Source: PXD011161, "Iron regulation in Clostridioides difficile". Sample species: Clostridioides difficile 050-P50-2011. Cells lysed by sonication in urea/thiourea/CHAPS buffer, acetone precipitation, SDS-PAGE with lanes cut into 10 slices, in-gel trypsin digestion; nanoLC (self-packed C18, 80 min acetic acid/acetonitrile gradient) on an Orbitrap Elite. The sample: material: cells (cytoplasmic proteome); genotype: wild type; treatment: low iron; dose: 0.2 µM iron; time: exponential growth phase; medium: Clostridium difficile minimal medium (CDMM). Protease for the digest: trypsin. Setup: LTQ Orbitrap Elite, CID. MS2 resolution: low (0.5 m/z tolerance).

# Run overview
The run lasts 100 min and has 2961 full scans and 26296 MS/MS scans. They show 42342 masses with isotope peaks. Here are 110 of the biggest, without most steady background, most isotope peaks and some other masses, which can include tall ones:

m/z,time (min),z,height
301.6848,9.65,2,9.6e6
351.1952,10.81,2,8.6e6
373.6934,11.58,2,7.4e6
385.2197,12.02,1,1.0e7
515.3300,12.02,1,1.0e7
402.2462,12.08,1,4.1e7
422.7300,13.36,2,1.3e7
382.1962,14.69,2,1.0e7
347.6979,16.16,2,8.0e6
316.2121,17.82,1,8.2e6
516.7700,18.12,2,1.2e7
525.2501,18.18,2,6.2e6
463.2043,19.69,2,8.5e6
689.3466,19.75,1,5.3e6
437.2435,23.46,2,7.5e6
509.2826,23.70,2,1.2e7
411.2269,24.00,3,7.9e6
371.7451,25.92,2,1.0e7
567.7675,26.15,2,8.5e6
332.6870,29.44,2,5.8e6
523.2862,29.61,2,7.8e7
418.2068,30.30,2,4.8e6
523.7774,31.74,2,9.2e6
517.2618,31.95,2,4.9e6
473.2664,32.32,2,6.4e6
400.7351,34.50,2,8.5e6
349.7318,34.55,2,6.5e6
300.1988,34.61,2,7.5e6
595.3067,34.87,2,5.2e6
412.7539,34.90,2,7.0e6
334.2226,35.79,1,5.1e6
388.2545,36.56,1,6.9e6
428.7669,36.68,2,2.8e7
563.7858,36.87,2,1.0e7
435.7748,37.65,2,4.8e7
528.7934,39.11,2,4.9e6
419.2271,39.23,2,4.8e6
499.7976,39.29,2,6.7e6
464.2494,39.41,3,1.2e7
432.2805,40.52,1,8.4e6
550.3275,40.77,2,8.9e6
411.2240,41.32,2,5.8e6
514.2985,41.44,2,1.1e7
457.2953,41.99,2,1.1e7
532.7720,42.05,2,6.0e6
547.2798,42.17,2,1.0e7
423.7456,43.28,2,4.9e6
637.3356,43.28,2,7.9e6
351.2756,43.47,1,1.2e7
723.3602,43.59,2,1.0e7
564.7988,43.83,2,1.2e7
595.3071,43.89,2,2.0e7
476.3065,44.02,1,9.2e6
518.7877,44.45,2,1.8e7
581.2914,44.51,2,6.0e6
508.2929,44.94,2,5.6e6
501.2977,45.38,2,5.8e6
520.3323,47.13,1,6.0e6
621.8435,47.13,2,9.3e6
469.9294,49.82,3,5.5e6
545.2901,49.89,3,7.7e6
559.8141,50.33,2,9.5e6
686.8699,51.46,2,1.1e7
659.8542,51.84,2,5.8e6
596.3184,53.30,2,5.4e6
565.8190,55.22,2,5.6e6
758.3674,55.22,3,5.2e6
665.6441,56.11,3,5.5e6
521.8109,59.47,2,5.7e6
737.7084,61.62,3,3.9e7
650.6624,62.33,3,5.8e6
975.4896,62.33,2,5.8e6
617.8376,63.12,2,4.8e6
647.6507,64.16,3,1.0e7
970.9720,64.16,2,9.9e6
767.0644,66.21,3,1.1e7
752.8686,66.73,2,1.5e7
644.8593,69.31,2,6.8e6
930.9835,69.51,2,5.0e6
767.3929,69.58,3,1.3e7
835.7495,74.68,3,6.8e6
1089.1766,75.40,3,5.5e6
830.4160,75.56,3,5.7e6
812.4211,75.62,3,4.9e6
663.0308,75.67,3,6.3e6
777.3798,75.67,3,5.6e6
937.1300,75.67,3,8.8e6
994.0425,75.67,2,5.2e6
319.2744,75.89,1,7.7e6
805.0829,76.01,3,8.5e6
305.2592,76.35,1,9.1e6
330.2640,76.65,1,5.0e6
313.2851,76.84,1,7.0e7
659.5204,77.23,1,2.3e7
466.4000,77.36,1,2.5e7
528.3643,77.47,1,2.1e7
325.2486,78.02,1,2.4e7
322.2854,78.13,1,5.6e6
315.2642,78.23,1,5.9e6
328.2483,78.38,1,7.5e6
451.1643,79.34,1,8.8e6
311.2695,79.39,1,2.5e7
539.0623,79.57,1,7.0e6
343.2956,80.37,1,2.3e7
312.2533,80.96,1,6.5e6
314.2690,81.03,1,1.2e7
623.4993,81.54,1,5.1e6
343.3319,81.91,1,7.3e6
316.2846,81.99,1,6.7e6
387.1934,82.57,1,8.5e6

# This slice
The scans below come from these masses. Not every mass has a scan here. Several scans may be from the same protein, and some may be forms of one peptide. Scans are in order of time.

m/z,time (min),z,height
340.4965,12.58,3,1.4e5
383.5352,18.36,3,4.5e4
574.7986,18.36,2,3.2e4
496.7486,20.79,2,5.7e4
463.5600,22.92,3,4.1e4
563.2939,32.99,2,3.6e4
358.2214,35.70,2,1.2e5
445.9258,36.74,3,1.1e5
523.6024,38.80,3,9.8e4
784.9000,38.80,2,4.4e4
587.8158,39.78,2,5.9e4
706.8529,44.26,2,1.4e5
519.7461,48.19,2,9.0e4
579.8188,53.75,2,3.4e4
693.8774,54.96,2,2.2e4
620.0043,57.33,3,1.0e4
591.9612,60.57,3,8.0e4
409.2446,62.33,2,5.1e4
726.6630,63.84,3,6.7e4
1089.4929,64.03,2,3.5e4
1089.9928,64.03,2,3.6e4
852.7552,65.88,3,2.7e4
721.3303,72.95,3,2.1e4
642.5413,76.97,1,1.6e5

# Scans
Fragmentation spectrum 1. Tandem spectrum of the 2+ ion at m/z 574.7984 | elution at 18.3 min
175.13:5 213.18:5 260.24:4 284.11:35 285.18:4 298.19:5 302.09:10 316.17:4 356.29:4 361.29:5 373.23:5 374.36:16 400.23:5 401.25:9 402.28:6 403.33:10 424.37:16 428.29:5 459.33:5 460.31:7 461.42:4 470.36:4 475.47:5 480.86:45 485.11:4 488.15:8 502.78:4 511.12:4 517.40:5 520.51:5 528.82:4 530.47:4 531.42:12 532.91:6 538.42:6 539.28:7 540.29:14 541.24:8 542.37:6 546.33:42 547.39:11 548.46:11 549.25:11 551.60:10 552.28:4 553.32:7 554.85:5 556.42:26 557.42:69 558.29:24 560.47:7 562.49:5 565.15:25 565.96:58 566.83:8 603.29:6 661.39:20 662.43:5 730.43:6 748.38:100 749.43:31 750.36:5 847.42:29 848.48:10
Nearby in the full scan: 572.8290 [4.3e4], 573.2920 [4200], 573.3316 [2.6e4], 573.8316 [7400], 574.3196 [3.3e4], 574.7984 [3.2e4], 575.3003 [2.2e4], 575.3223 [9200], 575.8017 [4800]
Suggested sequence: STLVSDGDAKR [secure]
From: Large ribosomal subunit protein bL35 (rpmI, Q189N0)
Explained peaks: 175.13 = y1, 284.11 = b3-H2O, 302.09 = b3, 356.29 = y3-H2O, 373.23 = a4, 374.36 = y3, 401.25 = b4, 424.37 = y8^2, 460.31 = a5, 470.36 = b5-H2O, 480.86 = y9^2, 531.42 = y10^2, 546.33 = y5, 547.39 = y5 13C, 565.96 = p-H2O^2, 603.29 = b6, 661.39 = y6, 662.43 = y6 13C, 730.43 = y7-H2O, 748.38 = y7, 749.43 = y7 13C, 847.42 = y8, 848.48 = y8 13C

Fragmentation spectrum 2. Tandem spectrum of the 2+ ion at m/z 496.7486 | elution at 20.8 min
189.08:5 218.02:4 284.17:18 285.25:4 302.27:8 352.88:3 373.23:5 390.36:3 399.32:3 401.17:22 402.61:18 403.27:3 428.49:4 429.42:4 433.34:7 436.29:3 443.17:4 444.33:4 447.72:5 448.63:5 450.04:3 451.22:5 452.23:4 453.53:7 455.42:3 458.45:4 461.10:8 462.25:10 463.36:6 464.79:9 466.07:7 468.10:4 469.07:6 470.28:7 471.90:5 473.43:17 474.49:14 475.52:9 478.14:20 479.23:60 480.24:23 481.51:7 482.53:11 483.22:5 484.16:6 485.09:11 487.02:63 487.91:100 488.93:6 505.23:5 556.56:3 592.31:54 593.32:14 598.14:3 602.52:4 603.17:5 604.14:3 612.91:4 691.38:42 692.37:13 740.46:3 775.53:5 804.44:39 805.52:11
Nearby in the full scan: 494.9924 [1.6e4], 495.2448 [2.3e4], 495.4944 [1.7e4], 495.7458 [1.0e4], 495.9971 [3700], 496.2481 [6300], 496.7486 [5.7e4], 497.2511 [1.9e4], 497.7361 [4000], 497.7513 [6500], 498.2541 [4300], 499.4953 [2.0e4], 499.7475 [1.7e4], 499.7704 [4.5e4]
Relative to scan 1, the neutral mass is about 156.10 Da lighter. Shared peaks include scan 1's b3 and b4. Moved by the same mass: that scan's y5 to 390.36 (y4 here), y6 to 505.23 (y5 here), y7 to 592.31 (y6 here), y8 to 691.38 (y7 here).
Suggested sequence: STLVSDGDAK [secure]
From: Large ribosomal subunit protein bL35 (rpmI, Q189N0)
Explained peaks: 189.08 = b2, 284.17 = b3-H2O, 302.27 = b3, 390.36 = y4, 401.17 = b4, 470.28 = b5-H2O, 487.91 = p-H2O^2, 505.23 = y5, 592.31 = y6, 593.32 = y6 13C, 691.38 = y7, 692.37 = y7 13C, 775.53 = b8, 804.44 = y8, 805.52 = y8 13C

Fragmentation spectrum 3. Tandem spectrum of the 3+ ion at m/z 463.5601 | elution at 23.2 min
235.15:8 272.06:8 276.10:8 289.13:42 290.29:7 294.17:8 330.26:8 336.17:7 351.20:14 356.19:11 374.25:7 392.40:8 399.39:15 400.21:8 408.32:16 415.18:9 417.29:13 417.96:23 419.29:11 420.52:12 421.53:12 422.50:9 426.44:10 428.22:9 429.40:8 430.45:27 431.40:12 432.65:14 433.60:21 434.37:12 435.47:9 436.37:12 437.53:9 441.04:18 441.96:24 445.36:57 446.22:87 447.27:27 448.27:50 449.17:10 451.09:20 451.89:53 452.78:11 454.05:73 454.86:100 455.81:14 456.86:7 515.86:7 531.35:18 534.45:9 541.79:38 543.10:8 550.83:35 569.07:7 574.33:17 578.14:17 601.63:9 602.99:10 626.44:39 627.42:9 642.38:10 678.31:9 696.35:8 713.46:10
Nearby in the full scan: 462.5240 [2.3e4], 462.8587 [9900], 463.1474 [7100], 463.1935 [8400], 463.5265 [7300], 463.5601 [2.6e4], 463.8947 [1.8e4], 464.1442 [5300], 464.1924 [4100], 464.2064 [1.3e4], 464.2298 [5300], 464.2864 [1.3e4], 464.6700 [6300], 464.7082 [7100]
Suggested sequence: HPSGAVEHLGDNR [secure]
From: Tellurium resistance protein terD1 (terD1, Q186J1)
Explained peaks: 235.15 = b2, 272.06 = y2-NH3, 289.13 = y2, 294.17 = a3, 356.19 = y6^2, 408.32 = b8^2, 534.45 = y10^2, 541.79 = b11-H2O^2, 550.83 = b11^2, 574.33 = y5, 626.44 = y12^2, 678.31 = b7

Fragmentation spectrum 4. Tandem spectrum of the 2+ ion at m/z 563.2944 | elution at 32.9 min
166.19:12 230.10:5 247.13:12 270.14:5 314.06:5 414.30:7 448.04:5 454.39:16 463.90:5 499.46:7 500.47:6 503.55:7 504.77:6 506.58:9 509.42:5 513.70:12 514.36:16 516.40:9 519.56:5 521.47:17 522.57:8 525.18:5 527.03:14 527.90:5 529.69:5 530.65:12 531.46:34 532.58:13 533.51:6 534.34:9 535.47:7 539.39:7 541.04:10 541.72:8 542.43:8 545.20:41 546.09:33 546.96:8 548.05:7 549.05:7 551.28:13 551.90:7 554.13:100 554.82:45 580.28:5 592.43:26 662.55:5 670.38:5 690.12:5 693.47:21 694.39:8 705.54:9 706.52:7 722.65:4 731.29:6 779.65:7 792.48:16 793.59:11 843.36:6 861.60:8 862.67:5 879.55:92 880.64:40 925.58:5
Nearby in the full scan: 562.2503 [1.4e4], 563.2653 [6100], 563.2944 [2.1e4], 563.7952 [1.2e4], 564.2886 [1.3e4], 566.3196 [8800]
Suggested sequence: VM[Oxidation]SSIASSLSK [secure]
From: N-acetylmuramoyl-L-alanine amidase (lytC_4, A0A381I8V7)
Explained peaks: 247.13 = b2, 516.40 = b5-H2O, 521.47 = y5, 522.57 = y5 13C, 534.34 = b5, 554.13 = p-H2O^2, 592.43 = y6, 705.54 = y7, 792.48 = y8, 861.60 = y9-H2O, 862.67 = y9-H2O 13C, 879.55 = y9, 880.64 = y9 13C

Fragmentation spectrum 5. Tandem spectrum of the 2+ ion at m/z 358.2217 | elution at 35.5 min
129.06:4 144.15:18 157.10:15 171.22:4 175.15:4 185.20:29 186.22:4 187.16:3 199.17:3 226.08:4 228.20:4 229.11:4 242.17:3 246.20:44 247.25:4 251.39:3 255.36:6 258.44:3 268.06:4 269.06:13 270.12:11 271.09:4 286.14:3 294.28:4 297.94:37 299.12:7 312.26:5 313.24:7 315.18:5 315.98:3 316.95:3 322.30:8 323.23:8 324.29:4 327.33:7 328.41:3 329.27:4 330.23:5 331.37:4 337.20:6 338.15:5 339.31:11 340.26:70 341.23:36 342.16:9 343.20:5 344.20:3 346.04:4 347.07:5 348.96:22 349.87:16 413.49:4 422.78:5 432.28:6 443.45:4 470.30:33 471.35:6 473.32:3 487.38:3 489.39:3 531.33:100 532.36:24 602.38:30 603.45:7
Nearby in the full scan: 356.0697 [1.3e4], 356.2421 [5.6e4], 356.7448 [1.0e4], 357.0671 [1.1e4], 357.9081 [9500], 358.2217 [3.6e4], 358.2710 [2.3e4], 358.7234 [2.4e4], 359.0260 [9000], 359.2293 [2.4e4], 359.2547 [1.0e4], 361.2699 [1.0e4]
Suggested sequence: unknown

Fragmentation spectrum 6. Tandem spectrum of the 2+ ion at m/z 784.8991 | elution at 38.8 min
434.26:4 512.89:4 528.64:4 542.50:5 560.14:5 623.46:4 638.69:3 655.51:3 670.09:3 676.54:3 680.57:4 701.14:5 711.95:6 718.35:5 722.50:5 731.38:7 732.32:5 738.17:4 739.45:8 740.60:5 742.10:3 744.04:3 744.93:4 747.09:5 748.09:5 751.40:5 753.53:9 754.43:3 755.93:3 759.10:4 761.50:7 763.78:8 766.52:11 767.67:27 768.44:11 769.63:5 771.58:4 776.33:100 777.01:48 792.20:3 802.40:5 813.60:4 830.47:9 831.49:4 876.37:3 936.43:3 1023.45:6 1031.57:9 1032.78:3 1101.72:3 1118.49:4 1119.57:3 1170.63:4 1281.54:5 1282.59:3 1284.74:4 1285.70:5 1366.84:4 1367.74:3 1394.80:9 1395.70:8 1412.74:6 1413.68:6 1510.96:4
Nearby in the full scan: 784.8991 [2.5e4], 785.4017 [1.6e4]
Suggested sequence: RQNFGQVSNSYIR [secure]
From: Tellurium resistance protein terD1 (terD1, Q186J1)
Explained peaks: 434.26 = y3-NH3, 731.38 = b6, 739.45 = y6, 776.33 = p-H2O^2, 830.47 = b7, 831.49 = b7 13C, 1031.57 = b9, 1118.49 = b10, 1119.57 = b10 13C, 1170.63 = y10, 1284.74 = y11, 1394.80 = b12, 1412.74 = y12, 1413.68 = y12 13C

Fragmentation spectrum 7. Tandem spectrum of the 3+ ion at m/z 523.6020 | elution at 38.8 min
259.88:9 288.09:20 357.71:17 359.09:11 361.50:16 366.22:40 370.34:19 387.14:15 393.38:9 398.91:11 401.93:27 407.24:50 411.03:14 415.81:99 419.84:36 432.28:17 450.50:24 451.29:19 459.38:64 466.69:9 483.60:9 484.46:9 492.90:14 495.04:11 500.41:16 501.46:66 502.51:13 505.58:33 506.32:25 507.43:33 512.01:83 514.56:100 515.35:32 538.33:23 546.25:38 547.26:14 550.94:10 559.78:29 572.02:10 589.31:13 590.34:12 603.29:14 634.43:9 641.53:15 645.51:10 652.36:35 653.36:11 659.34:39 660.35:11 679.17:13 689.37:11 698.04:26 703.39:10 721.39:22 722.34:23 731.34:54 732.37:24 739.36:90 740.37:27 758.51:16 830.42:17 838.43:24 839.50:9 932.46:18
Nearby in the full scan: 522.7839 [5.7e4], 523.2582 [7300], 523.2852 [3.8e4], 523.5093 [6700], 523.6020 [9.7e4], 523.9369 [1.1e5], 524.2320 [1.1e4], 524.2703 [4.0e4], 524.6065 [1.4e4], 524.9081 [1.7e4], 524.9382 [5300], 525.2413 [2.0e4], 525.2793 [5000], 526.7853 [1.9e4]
Same neutral mass as scan 6, at another charge and at about the same time. Recurring here: that scan's b6, b7 and y6.
Suggested sequence: RQNFGQVSNSYIR [secure]
From: Tellurium resistance protein terD1 (terD1, Q186J1)
Explained peaks: 288.09 = y2, 366.22 = b6^2, 370.34 = y6^2, 415.81 = b7^2, 419.84 = y7^2, 451.29 = y3, 459.38 = b8^2, 507.43 = b9-H2O^2, 512.01 = y9^2, 538.33 = y4, 546.25 = b4, 547.26 = b4 13C, 550.94 = b10-H2O^2, 559.78 = b10^2, 603.29 = b5, 641.53 = b11^2, 652.36 = y5, 653.36 = y5 13C, 698.04 = b12^2 or y12-H2O^2, 731.34 = b6, 732.37 = b6 13C, 739.36 = y6, 740.37 = y6 13C, 830.42 = b7, 838.43 = y7, 839.50 = y7 13C

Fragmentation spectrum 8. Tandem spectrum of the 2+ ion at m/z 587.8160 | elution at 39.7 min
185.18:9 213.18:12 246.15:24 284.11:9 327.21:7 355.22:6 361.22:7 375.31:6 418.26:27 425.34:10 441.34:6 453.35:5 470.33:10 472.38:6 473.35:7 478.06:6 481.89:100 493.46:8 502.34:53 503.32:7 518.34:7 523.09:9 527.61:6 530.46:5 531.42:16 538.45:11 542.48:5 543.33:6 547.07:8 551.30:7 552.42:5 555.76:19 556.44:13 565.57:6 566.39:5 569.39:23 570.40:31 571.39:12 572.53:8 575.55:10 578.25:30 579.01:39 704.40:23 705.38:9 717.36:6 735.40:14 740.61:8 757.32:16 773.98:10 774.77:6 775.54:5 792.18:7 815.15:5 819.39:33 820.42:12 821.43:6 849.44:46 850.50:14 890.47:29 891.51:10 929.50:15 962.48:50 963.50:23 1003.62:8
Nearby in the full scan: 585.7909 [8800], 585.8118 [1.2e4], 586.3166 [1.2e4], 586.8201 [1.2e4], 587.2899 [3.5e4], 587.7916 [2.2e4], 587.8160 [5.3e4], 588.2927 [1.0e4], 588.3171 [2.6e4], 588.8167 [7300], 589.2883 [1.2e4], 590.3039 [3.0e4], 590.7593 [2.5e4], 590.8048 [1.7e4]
Suggested sequence: IVINM[Oxidation]GIGDAR [secure]
From: Large ribosomal subunit protein uL5 (rplE, A0A031WBT3)
Explained peaks: 185.18 = a2, 213.18 = b2, 246.15 = y2, 361.22 = y3, 418.26 = y4, 425.34 = y8^2, 481.89 = y9^2, 531.42 = y5 or y10^2, 569.39 = b5-H2O, 579.01 = p-H2O^2, 717.36 = y7-H2O, 735.40 = y7, 757.32 = b7, 849.44 = y8, 850.50 = y8 13C, 929.50 = b9, 962.48 = y9, 963.50 = y9 13C

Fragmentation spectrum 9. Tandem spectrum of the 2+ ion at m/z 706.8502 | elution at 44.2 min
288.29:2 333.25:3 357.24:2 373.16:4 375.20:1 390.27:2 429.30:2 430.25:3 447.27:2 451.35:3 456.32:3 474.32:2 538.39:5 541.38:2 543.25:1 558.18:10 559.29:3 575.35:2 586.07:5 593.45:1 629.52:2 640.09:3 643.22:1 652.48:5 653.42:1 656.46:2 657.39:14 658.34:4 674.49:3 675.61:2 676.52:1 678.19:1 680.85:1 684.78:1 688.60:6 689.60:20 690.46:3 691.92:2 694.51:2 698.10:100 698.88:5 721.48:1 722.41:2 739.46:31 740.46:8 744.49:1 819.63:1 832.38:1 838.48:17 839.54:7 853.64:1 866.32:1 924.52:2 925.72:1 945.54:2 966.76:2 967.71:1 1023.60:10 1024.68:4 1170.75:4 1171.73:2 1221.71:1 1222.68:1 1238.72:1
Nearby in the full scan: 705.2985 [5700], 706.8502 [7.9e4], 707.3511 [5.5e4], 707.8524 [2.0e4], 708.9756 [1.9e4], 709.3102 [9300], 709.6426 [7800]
Compared with scan 6, the neutral mass is about 156.10 Da lighter. Recurring here: scan 6's y6 and y10. Moved by the same mass: scan 6's b7 to 674.49 (b6 here).
Suggested sequence: QNFGQVSNSYIR [secure]
From: Tellurium resistance protein terD1 (terD1, Q186J1)
Explained peaks: 288.29 = y2, 373.16 = b3-NH3, 430.25 = b4-NH3, 451.35 = y3, 538.39 = y4, 558.18 = b5-NH3, 559.29 = b5-NH3 13C, 586.07 = y10^2, 652.48 = y5, 653.42 = y5 13C, 657.39 = b6-NH3, 658.34 = b6-NH3 13C, 674.49 = b6, 675.61 = b6 13C, 698.10 = p-H2O^2, 739.46 = y6, 740.46 = y6 13C, 838.48 = y7, 839.54 = y7 13C, 1023.60 = y9, 1024.68 = y9 13C, 1170.75 = y10, 1171.73 = y10 13C

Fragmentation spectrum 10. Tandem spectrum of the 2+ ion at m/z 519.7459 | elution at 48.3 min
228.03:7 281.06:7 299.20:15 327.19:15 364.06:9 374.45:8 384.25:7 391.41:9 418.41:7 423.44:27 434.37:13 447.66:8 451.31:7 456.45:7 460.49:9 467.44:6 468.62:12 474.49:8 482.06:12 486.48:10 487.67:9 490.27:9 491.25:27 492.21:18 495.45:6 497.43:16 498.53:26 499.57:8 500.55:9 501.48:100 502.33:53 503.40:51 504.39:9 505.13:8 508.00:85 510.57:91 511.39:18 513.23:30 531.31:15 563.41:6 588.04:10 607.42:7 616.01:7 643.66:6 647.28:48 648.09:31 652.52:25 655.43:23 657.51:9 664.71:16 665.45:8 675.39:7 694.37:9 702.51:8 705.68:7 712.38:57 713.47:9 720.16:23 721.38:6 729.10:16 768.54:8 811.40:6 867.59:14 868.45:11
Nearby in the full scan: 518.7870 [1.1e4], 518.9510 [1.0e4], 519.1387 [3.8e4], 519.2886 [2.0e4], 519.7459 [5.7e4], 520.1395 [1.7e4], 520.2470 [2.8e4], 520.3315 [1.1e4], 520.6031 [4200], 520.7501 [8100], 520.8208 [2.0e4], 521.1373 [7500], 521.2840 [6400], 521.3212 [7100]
Suggested sequence: none found

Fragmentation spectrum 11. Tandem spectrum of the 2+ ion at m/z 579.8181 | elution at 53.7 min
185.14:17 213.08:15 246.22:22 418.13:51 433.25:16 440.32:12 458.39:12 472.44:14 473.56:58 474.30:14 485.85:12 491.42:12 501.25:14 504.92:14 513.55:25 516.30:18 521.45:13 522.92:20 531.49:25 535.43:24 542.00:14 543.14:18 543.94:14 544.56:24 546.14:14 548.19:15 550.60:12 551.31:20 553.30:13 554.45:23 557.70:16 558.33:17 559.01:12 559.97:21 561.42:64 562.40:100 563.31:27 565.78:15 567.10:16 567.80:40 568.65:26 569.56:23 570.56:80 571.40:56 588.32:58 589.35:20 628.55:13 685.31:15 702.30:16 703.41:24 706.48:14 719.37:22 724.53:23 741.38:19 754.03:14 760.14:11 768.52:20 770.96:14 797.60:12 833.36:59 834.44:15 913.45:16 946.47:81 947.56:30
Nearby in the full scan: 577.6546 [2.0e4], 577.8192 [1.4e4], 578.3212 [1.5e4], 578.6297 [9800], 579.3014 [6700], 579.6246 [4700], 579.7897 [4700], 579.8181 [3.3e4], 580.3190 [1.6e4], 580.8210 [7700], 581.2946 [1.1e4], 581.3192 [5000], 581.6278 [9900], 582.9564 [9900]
Compared with scan 8, the neutral mass is about 16.00 Da lighter. The peaks in common include that scan's b2, y2 and y4. Moved by the same mass: scan 8's b7 to 741.38, b9 to 913.45, y7 to 719.37, y8 to 833.36, y9 to 946.47.
Suggested sequence: IVINMGIGDAR [secure]
From: Large ribosomal subunit protein uL5 (rplE, A0A031WBT3)
Explained peaks: 185.14 = a2, 213.08 = b2, 246.22 = y2, 418.13 = y4, 440.32 = b4, 473.56 = y9^2, 553.30 = b5-H2O, 570.56 = p-H2O^2, 588.32 = y6, 589.35 = y6 13C, 702.30 = y7-NH3, 719.37 = y7, 741.38 = b7, 833.36 = y8, 834.44 = y8 13C, 913.45 = b9, 946.47 = y9, 947.56 = y9 13C

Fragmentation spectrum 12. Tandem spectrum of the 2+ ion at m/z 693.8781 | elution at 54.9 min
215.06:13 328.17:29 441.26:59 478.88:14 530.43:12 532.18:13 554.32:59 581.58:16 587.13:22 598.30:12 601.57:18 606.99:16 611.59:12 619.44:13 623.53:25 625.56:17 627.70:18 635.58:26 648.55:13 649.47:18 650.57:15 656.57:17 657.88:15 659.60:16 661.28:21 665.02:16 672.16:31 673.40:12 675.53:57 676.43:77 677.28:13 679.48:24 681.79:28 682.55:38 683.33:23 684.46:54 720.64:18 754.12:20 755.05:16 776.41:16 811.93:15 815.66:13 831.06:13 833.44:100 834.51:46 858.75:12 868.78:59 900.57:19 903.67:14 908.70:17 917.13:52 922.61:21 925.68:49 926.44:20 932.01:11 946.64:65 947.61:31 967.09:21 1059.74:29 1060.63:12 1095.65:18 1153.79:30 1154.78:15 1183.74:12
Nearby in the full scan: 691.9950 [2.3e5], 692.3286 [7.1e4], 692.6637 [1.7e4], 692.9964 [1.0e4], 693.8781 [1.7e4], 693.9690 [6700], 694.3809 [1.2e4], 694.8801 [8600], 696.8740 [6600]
Suggested sequence: DVIIIGDENAISK [secure]
From: N-acetylmuramoyl-L-alanine amidase (lytC_4, A0A381I8V7)
Explained peaks: 215.06 = b2, 328.17 = b3, 441.26 = b4, 530.43 = y10^2, 532.18 = y5, 554.32 = b5, 587.13 = y11^2, 611.59 = b6, 661.28 = y6, 684.46 = p-H2O^2, 776.41 = y7, 833.44 = y8, 834.51 = y8 13C, 946.64 = y9, 947.61 = y9 13C, 1059.74 = y10, 1060.63 = y10 13C, 1153.79 = b11, 1154.78 = b11 13C

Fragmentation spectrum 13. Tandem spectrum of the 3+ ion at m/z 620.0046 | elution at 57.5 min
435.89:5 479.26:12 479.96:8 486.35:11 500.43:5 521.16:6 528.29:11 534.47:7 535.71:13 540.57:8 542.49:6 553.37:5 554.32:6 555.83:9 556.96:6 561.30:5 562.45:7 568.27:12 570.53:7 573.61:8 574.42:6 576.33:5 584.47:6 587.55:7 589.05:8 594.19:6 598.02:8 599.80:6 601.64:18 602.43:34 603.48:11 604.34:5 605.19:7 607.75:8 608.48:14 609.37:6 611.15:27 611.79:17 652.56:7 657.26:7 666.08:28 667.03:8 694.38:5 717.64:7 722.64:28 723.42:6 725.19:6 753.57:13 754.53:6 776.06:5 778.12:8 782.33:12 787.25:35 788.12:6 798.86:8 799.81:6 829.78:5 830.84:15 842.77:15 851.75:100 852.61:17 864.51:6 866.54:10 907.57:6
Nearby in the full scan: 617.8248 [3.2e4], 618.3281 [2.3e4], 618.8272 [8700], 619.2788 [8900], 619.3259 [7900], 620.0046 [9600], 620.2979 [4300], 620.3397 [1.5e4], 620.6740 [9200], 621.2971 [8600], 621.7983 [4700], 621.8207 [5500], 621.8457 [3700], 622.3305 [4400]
Suggested sequence: GVEELEMISGQKPVITK [secure]
From: Large ribosomal subunit protein uL5 (rplE, A0A031WBT3)
Explained peaks: 435.89 = y8^2, 479.26 = y9^2, 528.29 = b5, 535.71 = y10^2, 568.27 = y15^3, 601.64 = y11^2, 657.26 = b6, 666.08 = y12^2, 722.64 = y13^2, 787.25 = y14^2, 851.75 = y15^2

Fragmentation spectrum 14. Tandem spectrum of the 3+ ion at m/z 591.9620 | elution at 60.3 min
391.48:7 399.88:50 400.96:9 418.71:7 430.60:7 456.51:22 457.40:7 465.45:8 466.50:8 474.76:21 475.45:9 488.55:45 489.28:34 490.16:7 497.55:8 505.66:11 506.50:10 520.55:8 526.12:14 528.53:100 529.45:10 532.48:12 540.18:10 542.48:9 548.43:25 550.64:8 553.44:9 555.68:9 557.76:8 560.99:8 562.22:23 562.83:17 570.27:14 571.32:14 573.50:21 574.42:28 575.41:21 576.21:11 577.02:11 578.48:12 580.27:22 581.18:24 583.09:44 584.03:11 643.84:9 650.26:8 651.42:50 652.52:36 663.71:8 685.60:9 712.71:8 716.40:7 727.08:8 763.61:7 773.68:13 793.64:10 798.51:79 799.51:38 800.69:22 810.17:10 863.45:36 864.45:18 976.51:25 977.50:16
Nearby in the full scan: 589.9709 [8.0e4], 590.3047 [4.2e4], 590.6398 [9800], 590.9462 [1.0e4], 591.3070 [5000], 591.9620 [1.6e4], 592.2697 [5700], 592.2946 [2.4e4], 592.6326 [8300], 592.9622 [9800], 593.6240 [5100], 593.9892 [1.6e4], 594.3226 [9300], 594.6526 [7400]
Suggested sequence: VEKDEDFIFYNNLK [probable]
From: Tellurium resistance protein terD1 (terD1, Q186J1)
Explained peaks: 399.88 = y6^2, 456.51 = y7^2, 488.55 = b8^2 or y4, 643.84 = b10^2, 651.42 = y5, 716.40 = b6, 773.68 = y12^2, 798.51 = y6, 799.51 = y6 13C, 863.45 = b7, 864.45 = b7 13C, 976.51 = b8, 977.50 = b8 13C

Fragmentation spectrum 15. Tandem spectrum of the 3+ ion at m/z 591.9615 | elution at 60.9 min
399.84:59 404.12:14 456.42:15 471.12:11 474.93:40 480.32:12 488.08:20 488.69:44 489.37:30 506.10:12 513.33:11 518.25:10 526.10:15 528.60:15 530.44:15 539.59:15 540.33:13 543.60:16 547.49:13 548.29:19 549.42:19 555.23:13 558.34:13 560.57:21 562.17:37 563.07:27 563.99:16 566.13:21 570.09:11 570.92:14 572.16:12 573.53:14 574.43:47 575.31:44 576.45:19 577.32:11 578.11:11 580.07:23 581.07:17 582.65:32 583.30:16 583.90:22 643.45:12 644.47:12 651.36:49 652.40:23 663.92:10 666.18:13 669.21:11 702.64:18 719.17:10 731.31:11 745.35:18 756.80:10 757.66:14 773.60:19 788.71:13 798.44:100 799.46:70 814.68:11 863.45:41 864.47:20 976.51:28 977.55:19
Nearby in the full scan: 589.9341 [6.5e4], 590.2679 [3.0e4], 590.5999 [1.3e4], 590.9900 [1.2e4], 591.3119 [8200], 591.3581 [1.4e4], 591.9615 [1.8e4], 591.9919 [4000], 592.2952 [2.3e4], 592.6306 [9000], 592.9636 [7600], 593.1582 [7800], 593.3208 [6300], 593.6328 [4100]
The same precursor as scan 14. Shared peaks include scan 14's b7, b8, y5, y6, y6^2, y7^2 and y12^2.
Suggested sequence: VEKDEDFIFYNNLK [secure]
From: Tellurium resistance protein terD1 (terD1, Q186J1)
Explained peaks: 399.84 = y6^2, 456.42 = y7^2, 488.69 = b8^2, 562.17 = b9^2, 583.30 = b5-H2O, 651.36 = y5, 652.40 = y5 13C, 773.60 = y12^2, 798.44 = y6, 814.68 = b13^2, 863.45 = b7, 864.47 = b7 13C, 976.51 = b8, 977.55 = b8 13C

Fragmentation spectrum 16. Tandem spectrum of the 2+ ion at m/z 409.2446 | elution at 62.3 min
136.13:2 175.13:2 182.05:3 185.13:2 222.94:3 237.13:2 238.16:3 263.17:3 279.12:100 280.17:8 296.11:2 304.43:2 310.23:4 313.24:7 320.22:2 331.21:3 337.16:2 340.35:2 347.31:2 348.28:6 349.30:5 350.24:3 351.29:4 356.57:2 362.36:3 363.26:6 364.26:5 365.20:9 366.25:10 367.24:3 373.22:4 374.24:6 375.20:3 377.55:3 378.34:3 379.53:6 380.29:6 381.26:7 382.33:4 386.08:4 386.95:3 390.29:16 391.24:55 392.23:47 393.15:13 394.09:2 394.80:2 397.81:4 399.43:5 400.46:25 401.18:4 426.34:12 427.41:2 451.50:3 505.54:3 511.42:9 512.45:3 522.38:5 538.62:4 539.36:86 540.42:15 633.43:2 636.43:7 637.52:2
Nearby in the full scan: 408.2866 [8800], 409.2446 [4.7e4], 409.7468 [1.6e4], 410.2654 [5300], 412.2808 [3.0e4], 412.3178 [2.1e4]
Suggested sequence: IAQLLPY [secure]
From: Large ribosomal subunit protein bL35 (rpmI, Q189N0)
Explained peaks: 136.13 = immonium Y, 182.05 = y1, 185.13 = b2, 279.12 = y2, 296.11 = b3-NH3, 313.24 = b3, 374.24 = y3-H2O, 400.46 = p-H2O^2, 426.34 = b4, 427.41 = b4 13C, 511.42 = a5, 522.38 = b5-NH3, 539.36 = b5, 540.42 = b5 13C, 633.43 = y5, 636.43 = b6, 637.52 = b6 13C

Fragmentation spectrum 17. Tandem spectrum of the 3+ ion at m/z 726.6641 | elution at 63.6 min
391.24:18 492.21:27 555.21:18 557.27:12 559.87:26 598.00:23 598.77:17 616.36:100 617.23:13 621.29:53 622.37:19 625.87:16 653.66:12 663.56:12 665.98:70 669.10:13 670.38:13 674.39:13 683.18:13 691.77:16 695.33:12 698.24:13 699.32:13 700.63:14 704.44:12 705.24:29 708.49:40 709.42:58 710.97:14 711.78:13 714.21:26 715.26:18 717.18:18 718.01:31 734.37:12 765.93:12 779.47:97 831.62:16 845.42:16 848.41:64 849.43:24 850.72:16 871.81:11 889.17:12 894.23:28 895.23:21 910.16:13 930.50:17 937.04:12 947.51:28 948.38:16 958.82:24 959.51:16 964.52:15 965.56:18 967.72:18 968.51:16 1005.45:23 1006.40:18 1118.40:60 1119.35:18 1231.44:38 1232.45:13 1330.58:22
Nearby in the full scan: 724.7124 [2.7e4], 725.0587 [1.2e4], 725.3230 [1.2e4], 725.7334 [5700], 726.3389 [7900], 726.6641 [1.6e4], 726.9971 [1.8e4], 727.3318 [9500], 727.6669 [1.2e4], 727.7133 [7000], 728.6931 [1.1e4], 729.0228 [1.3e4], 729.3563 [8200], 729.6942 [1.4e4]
Suggested sequence: TGEGDGDDEEILVNLETM[Oxidation]PK [probable]
From: Tellurium resistance protein terD1 (terD1, Q186J1)
Explained peaks: 391.24 = y3, 492.21 = y4, 559.87 = b11^2, 616.36 = b12^2, 621.29 = y5, 622.37 = y5 13C, 665.98 = b13^2, 734.37 = y6, 779.47 = b15^2, 831.62 = y14^2, 848.41 = y7, 849.43 = y7 13C, 930.50 = y8-NH3, 947.51 = y8, 948.38 = y8 13C, 1005.45 = b10, 1006.40 = b10 13C, 1118.40 = b11, 1119.35 = b11 13C, 1231.44 = b12, 1232.45 = b12 13C, 1330.58 = b13

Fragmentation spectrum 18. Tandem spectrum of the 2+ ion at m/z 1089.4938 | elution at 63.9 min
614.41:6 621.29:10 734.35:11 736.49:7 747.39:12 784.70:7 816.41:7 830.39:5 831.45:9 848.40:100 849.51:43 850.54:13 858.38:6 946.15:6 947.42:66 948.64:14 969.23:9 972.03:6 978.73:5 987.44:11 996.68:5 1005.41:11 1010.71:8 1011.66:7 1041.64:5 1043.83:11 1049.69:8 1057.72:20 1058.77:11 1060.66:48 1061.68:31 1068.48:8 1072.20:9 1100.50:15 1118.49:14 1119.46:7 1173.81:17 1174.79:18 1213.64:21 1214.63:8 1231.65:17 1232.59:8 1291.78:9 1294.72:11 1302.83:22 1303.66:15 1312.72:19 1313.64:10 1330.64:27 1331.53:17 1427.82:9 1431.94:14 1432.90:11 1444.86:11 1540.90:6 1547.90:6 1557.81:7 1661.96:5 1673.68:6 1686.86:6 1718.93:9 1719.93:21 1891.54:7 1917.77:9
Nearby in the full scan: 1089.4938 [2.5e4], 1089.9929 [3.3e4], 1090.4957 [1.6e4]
The same neutral mass as scan 17, in a different charge state and at about the same time. Recurring here: that scan's b10, b11, b12, b13, y5, y6, y7 and y8.
Suggested sequence: TGEGDGDDEEILVNLETM[Oxidation]PK [secure]
From: Tellurium resistance protein terD1 (terD1, Q186J1)
Explained peaks: 614.41 = b7-H2O, 621.29 = y5, 734.35 = y6, 747.39 = b8, 830.39 = y7-H2O, 831.45 = y7-NH3 or y14^2, 848.40 = y7, 849.51 = y7 13C, 858.38 = b9-H2O, 946.15 = y17^2, 947.42 = y8, 987.44 = b10-H2O, 1005.41 = b10, 1010.71 = y18^2, 1060.66 = y9, 1061.68 = y9 13C, 1100.50 = b11-H2O, 1118.49 = b11, 1119.46 = b11 13C, 1173.81 = y10, 1213.64 = b12-H2O, 1214.63 = b12-H2O 13C, 1231.65 = b12, 1232.59 = b12 13C, 1302.83 = y11, 1303.66 = y11 13C, 1312.72 = b13-H2O, 1313.64 = b13-H2O 13C, 1330.64 = b13, 1331.53 = b13 13C, 1427.82 = b14-NH3, 1431.94 = y12, 1432.90 = y12 13C, 1444.86 = b14, 1540.90 = b15-NH3, 1557.81 = b15, 1661.96 = y14, 1686.86 = b16, 1718.93 = y15, 1917.77 = b18-NH3

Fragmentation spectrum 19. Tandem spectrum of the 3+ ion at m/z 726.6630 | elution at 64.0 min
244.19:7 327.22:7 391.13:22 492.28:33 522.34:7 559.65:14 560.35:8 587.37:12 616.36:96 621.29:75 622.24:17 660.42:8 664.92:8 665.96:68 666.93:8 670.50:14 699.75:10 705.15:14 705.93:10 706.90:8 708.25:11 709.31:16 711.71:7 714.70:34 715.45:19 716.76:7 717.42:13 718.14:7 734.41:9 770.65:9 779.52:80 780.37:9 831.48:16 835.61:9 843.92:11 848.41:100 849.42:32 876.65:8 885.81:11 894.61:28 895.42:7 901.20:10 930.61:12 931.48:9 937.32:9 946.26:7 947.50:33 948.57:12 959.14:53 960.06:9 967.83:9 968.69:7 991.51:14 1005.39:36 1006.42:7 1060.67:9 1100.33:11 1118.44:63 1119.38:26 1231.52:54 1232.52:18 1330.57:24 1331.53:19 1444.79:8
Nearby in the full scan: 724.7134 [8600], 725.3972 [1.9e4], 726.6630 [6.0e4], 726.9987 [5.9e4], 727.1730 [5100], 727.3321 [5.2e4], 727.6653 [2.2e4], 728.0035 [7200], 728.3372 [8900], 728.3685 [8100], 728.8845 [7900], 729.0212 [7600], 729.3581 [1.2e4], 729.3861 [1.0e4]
Same precursor as scan 17 and at about the same time. Recurring here: that scan's b13^2, b15^2, y3, y4, y5, y6, y7 and y8.
Suggested sequence: TGEGDGDDEEILVNLETM[Oxidation]PK [secure]
From: Tellurium resistance protein terD1 (terD1, Q186J1)
Explained peaks: 244.19 = y2, 327.22 = b4-H2O, 391.13 = y3, 492.28 = y4, 559.65 = b11^2, 587.37 = y10^2, 616.36 = b12^2, 621.29 = y5, 622.24 = y5 13C, 665.96 = b13^2, 716.76 = y12^2, 717.42 = y6-NH3, 734.41 = y6, 779.52 = b15^2, 831.48 = y14^2 or y7-NH3, 843.92 = b16^2, 848.41 = y7, 849.42 = y7 13C, 894.61 = b17^2, 946.26 = y17^2, 947.50 = y8, 948.57 = y8 13C, 959.14 = b18-H2O^2, 967.83 = b18^2, 1005.39 = b10, 1006.42 = b10 13C, 1060.67 = y9, 1118.44 = b11, 1119.38 = b11 13C, 1231.52 = b12, 1232.52 = b12 13C, 1330.57 = b13, 1331.53 = b13 13C, 1444.79 = b14

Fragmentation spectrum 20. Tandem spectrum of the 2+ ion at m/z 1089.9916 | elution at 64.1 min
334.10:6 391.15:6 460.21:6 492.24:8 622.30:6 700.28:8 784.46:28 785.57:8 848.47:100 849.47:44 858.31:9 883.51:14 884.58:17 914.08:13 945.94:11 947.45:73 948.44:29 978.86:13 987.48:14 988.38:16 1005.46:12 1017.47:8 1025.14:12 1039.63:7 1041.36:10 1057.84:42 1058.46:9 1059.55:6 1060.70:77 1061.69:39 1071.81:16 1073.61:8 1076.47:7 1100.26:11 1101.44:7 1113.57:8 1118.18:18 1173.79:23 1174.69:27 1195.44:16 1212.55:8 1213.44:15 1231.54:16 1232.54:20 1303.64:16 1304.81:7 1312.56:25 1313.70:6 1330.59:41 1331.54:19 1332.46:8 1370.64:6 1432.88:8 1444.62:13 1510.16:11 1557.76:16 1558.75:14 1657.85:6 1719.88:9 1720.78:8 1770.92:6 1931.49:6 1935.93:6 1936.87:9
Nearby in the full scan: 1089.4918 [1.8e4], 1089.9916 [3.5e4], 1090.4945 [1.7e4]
Suggested sequence: TGEGDGDDEEILVNLETM[Oxidation]PK isolated at M+1 [favoured] or TGEGDGDDEEILVN[Deamidated]LETM[Oxidation]PK [outside chance]
From: Tellurium resistance protein terD1 (terD1, Q186J1)
Explained peaks for the leading candidate: 391.15 = y3, 460.21 = b5, 492.24 = y4, 848.47 = y7, 849.47 = y7 13C, 858.31 = b9-H2O, 945.94 = y17^2, 947.45 = y8, 948.44 = y8 13C, 987.48 = b10-H2O, 1005.46 = b10, 1060.70 = y9, 1061.69 = y9 13C, 1100.26 = b11-H2O, 1101.44 = b11-H2O 13C, 1173.79 = y10, 1213.44 = b12-H2O, 1231.54 = b12, 1312.56 = b13-H2O, 1313.70 = b13-H2O 13C, 1330.59 = b13, 1331.54 = b13 13C, 1444.62 = b14, 1557.76 = b15, 1558.75 = b15 13C, 1770.92 = b17-NH3

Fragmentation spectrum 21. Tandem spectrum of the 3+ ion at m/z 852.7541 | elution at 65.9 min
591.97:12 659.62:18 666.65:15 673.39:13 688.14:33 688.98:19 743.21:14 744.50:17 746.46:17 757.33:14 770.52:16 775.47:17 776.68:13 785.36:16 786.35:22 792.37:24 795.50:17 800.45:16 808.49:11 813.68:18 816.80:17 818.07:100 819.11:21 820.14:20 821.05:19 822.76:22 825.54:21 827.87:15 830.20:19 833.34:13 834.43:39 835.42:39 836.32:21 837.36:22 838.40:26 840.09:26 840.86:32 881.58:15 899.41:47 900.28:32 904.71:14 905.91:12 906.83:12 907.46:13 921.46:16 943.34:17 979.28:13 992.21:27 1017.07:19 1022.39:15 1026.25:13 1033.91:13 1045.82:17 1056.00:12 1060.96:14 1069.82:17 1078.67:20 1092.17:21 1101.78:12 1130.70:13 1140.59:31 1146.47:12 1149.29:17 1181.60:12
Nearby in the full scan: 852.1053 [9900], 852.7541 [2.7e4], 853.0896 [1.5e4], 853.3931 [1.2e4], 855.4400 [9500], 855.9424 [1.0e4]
Suggested sequence: SEDLQNAYFIGGPQM[Oxidation]ISTNVINK isolated at M+1 [favoured]
From: N-acetylmuramoyl-L-alanine amidase (lytC_4, A0A381I8V7), if the peptide is right
Explained peaks: 659.62 = y12^2, 744.50 = y14^2, 775.47 = y7, 818.07 = y15^2, 834.43 = b15^2, 899.41 = y16^2, 921.46 = b8, 992.21 = y18^2, 1056.00 = y19^2, 1181.60 = b10

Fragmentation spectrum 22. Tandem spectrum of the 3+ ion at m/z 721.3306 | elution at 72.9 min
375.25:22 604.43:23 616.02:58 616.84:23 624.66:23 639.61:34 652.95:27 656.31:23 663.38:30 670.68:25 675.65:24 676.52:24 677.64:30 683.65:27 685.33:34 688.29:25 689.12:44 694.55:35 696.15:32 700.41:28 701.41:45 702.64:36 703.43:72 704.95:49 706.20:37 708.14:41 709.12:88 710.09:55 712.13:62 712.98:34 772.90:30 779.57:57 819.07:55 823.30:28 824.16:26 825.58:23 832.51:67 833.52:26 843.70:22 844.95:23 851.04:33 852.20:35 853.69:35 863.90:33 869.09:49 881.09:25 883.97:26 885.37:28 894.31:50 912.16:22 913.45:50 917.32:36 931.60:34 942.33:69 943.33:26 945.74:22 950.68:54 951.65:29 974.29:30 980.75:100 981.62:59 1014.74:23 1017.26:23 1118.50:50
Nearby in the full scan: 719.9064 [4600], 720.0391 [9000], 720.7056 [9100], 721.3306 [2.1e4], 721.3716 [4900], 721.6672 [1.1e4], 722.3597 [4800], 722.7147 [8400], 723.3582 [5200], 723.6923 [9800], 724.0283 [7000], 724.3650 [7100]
Relative to scan 19, this peptide measures about 16.00 Da lighter. The peaks in common include that scan's b11, b15^2 and b17^2. Moved by the same mass: that scan's y3 to 375.25, y7 to 832.51, y8 to 931.60.
Suggested sequence: TGEGDGDDEEILVNLETMPK [probable]
From: Tellurium resistance protein terD1 (terD1, Q186J1)
Explained peaks: 375.25 = y3, 700.41 = y6-H2O, 779.57 = b15^2, 823.30 = y14^2, 832.51 = y7, 833.52 = y7 13C, 852.20 = y15^2, 885.37 = b17-H2O^2, 894.31 = b17^2, 931.60 = y8, 1118.50 = b11

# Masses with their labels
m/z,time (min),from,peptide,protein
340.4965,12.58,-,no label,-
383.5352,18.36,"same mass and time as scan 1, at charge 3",STLVSDGDAKR,rpmI
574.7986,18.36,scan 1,STLVSDGDAKR,rpmI
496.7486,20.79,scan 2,STLVSDGDAK,rpmI
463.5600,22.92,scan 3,HPSGAVEHLGDNR,terD1
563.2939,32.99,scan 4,VM[Oxidation]SSIASSLSK,N-acetylmuramoyl-L-alanine amidase (A0A381I8V7)
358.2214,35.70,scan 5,no label,-
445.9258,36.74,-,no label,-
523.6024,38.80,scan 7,RQNFGQVSNSYIR,terD1
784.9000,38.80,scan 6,RQNFGQVSNSYIR,terD1
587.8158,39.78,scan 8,IVINM[Oxidation]GIGDAR,rplE
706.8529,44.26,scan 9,QNFGQVSNSYIR,terD1
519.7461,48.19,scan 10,no label,-
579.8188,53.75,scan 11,IVINMGIGDAR,rplE
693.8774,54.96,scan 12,DVIIIGDENAISK,N-acetylmuramoyl-L-alanine amidase (A0A381I8V7)
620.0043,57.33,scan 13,GVEELEMISGQKPVITK,rplE
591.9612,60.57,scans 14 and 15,VEKDEDFIFYNNLK,terD1
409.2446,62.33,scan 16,IAQLLPY,rpmI
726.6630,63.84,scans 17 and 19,TGEGDGDDEEILVNLETM[Oxidation]PK,terD1
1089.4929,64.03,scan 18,TGEGDGDDEEILVNLETM[Oxidation]PK,terD1
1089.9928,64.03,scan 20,TGEGDGDDEEILVNLETM[Oxidation]PK isolated at M+1 (uncertain),terD1
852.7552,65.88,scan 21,SEDLQNAYFIGGPQM[Oxidation]ISTNVINK isolated at M+1 (uncertain),"N-acetylmuramoyl-L-alanine amidase (A0A381I8V7), if the peptide is right"
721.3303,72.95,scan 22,TGEGDGDDEEILVNLETMPK,terD1
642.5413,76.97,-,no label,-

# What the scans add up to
- Scans 1, 2 and 16: 3 peptides of Large ribosomal subunit protein bL35 (rpmI, Q189N0). These scans cover residues 47-64 of its 64 residues.
- Scans 3, 6, 7, 9, 14, 15, 17, 18, 19, 20 and 22: 5 peptides of Tellurium resistance protein terD1 (terD1, Q186J1). These scans cover residues 55-101 and 119-131 of its 192 residues.
- Scans 4 and 12: 2 peptides of N-acetylmuramoyl-L-alanine amidase (lytC_4, A0A381I8V7). These scans cover residues 241-253 and 460-470 of its 672 residues. Scan 21 may belong here too.
- Scans 8, 11 and 13: 2 peptides of Large ribosomal subunit protein uL5 (rplE, A0A031WBT3). These scans cover residues 35-45 and 54-70 of its 180 residues.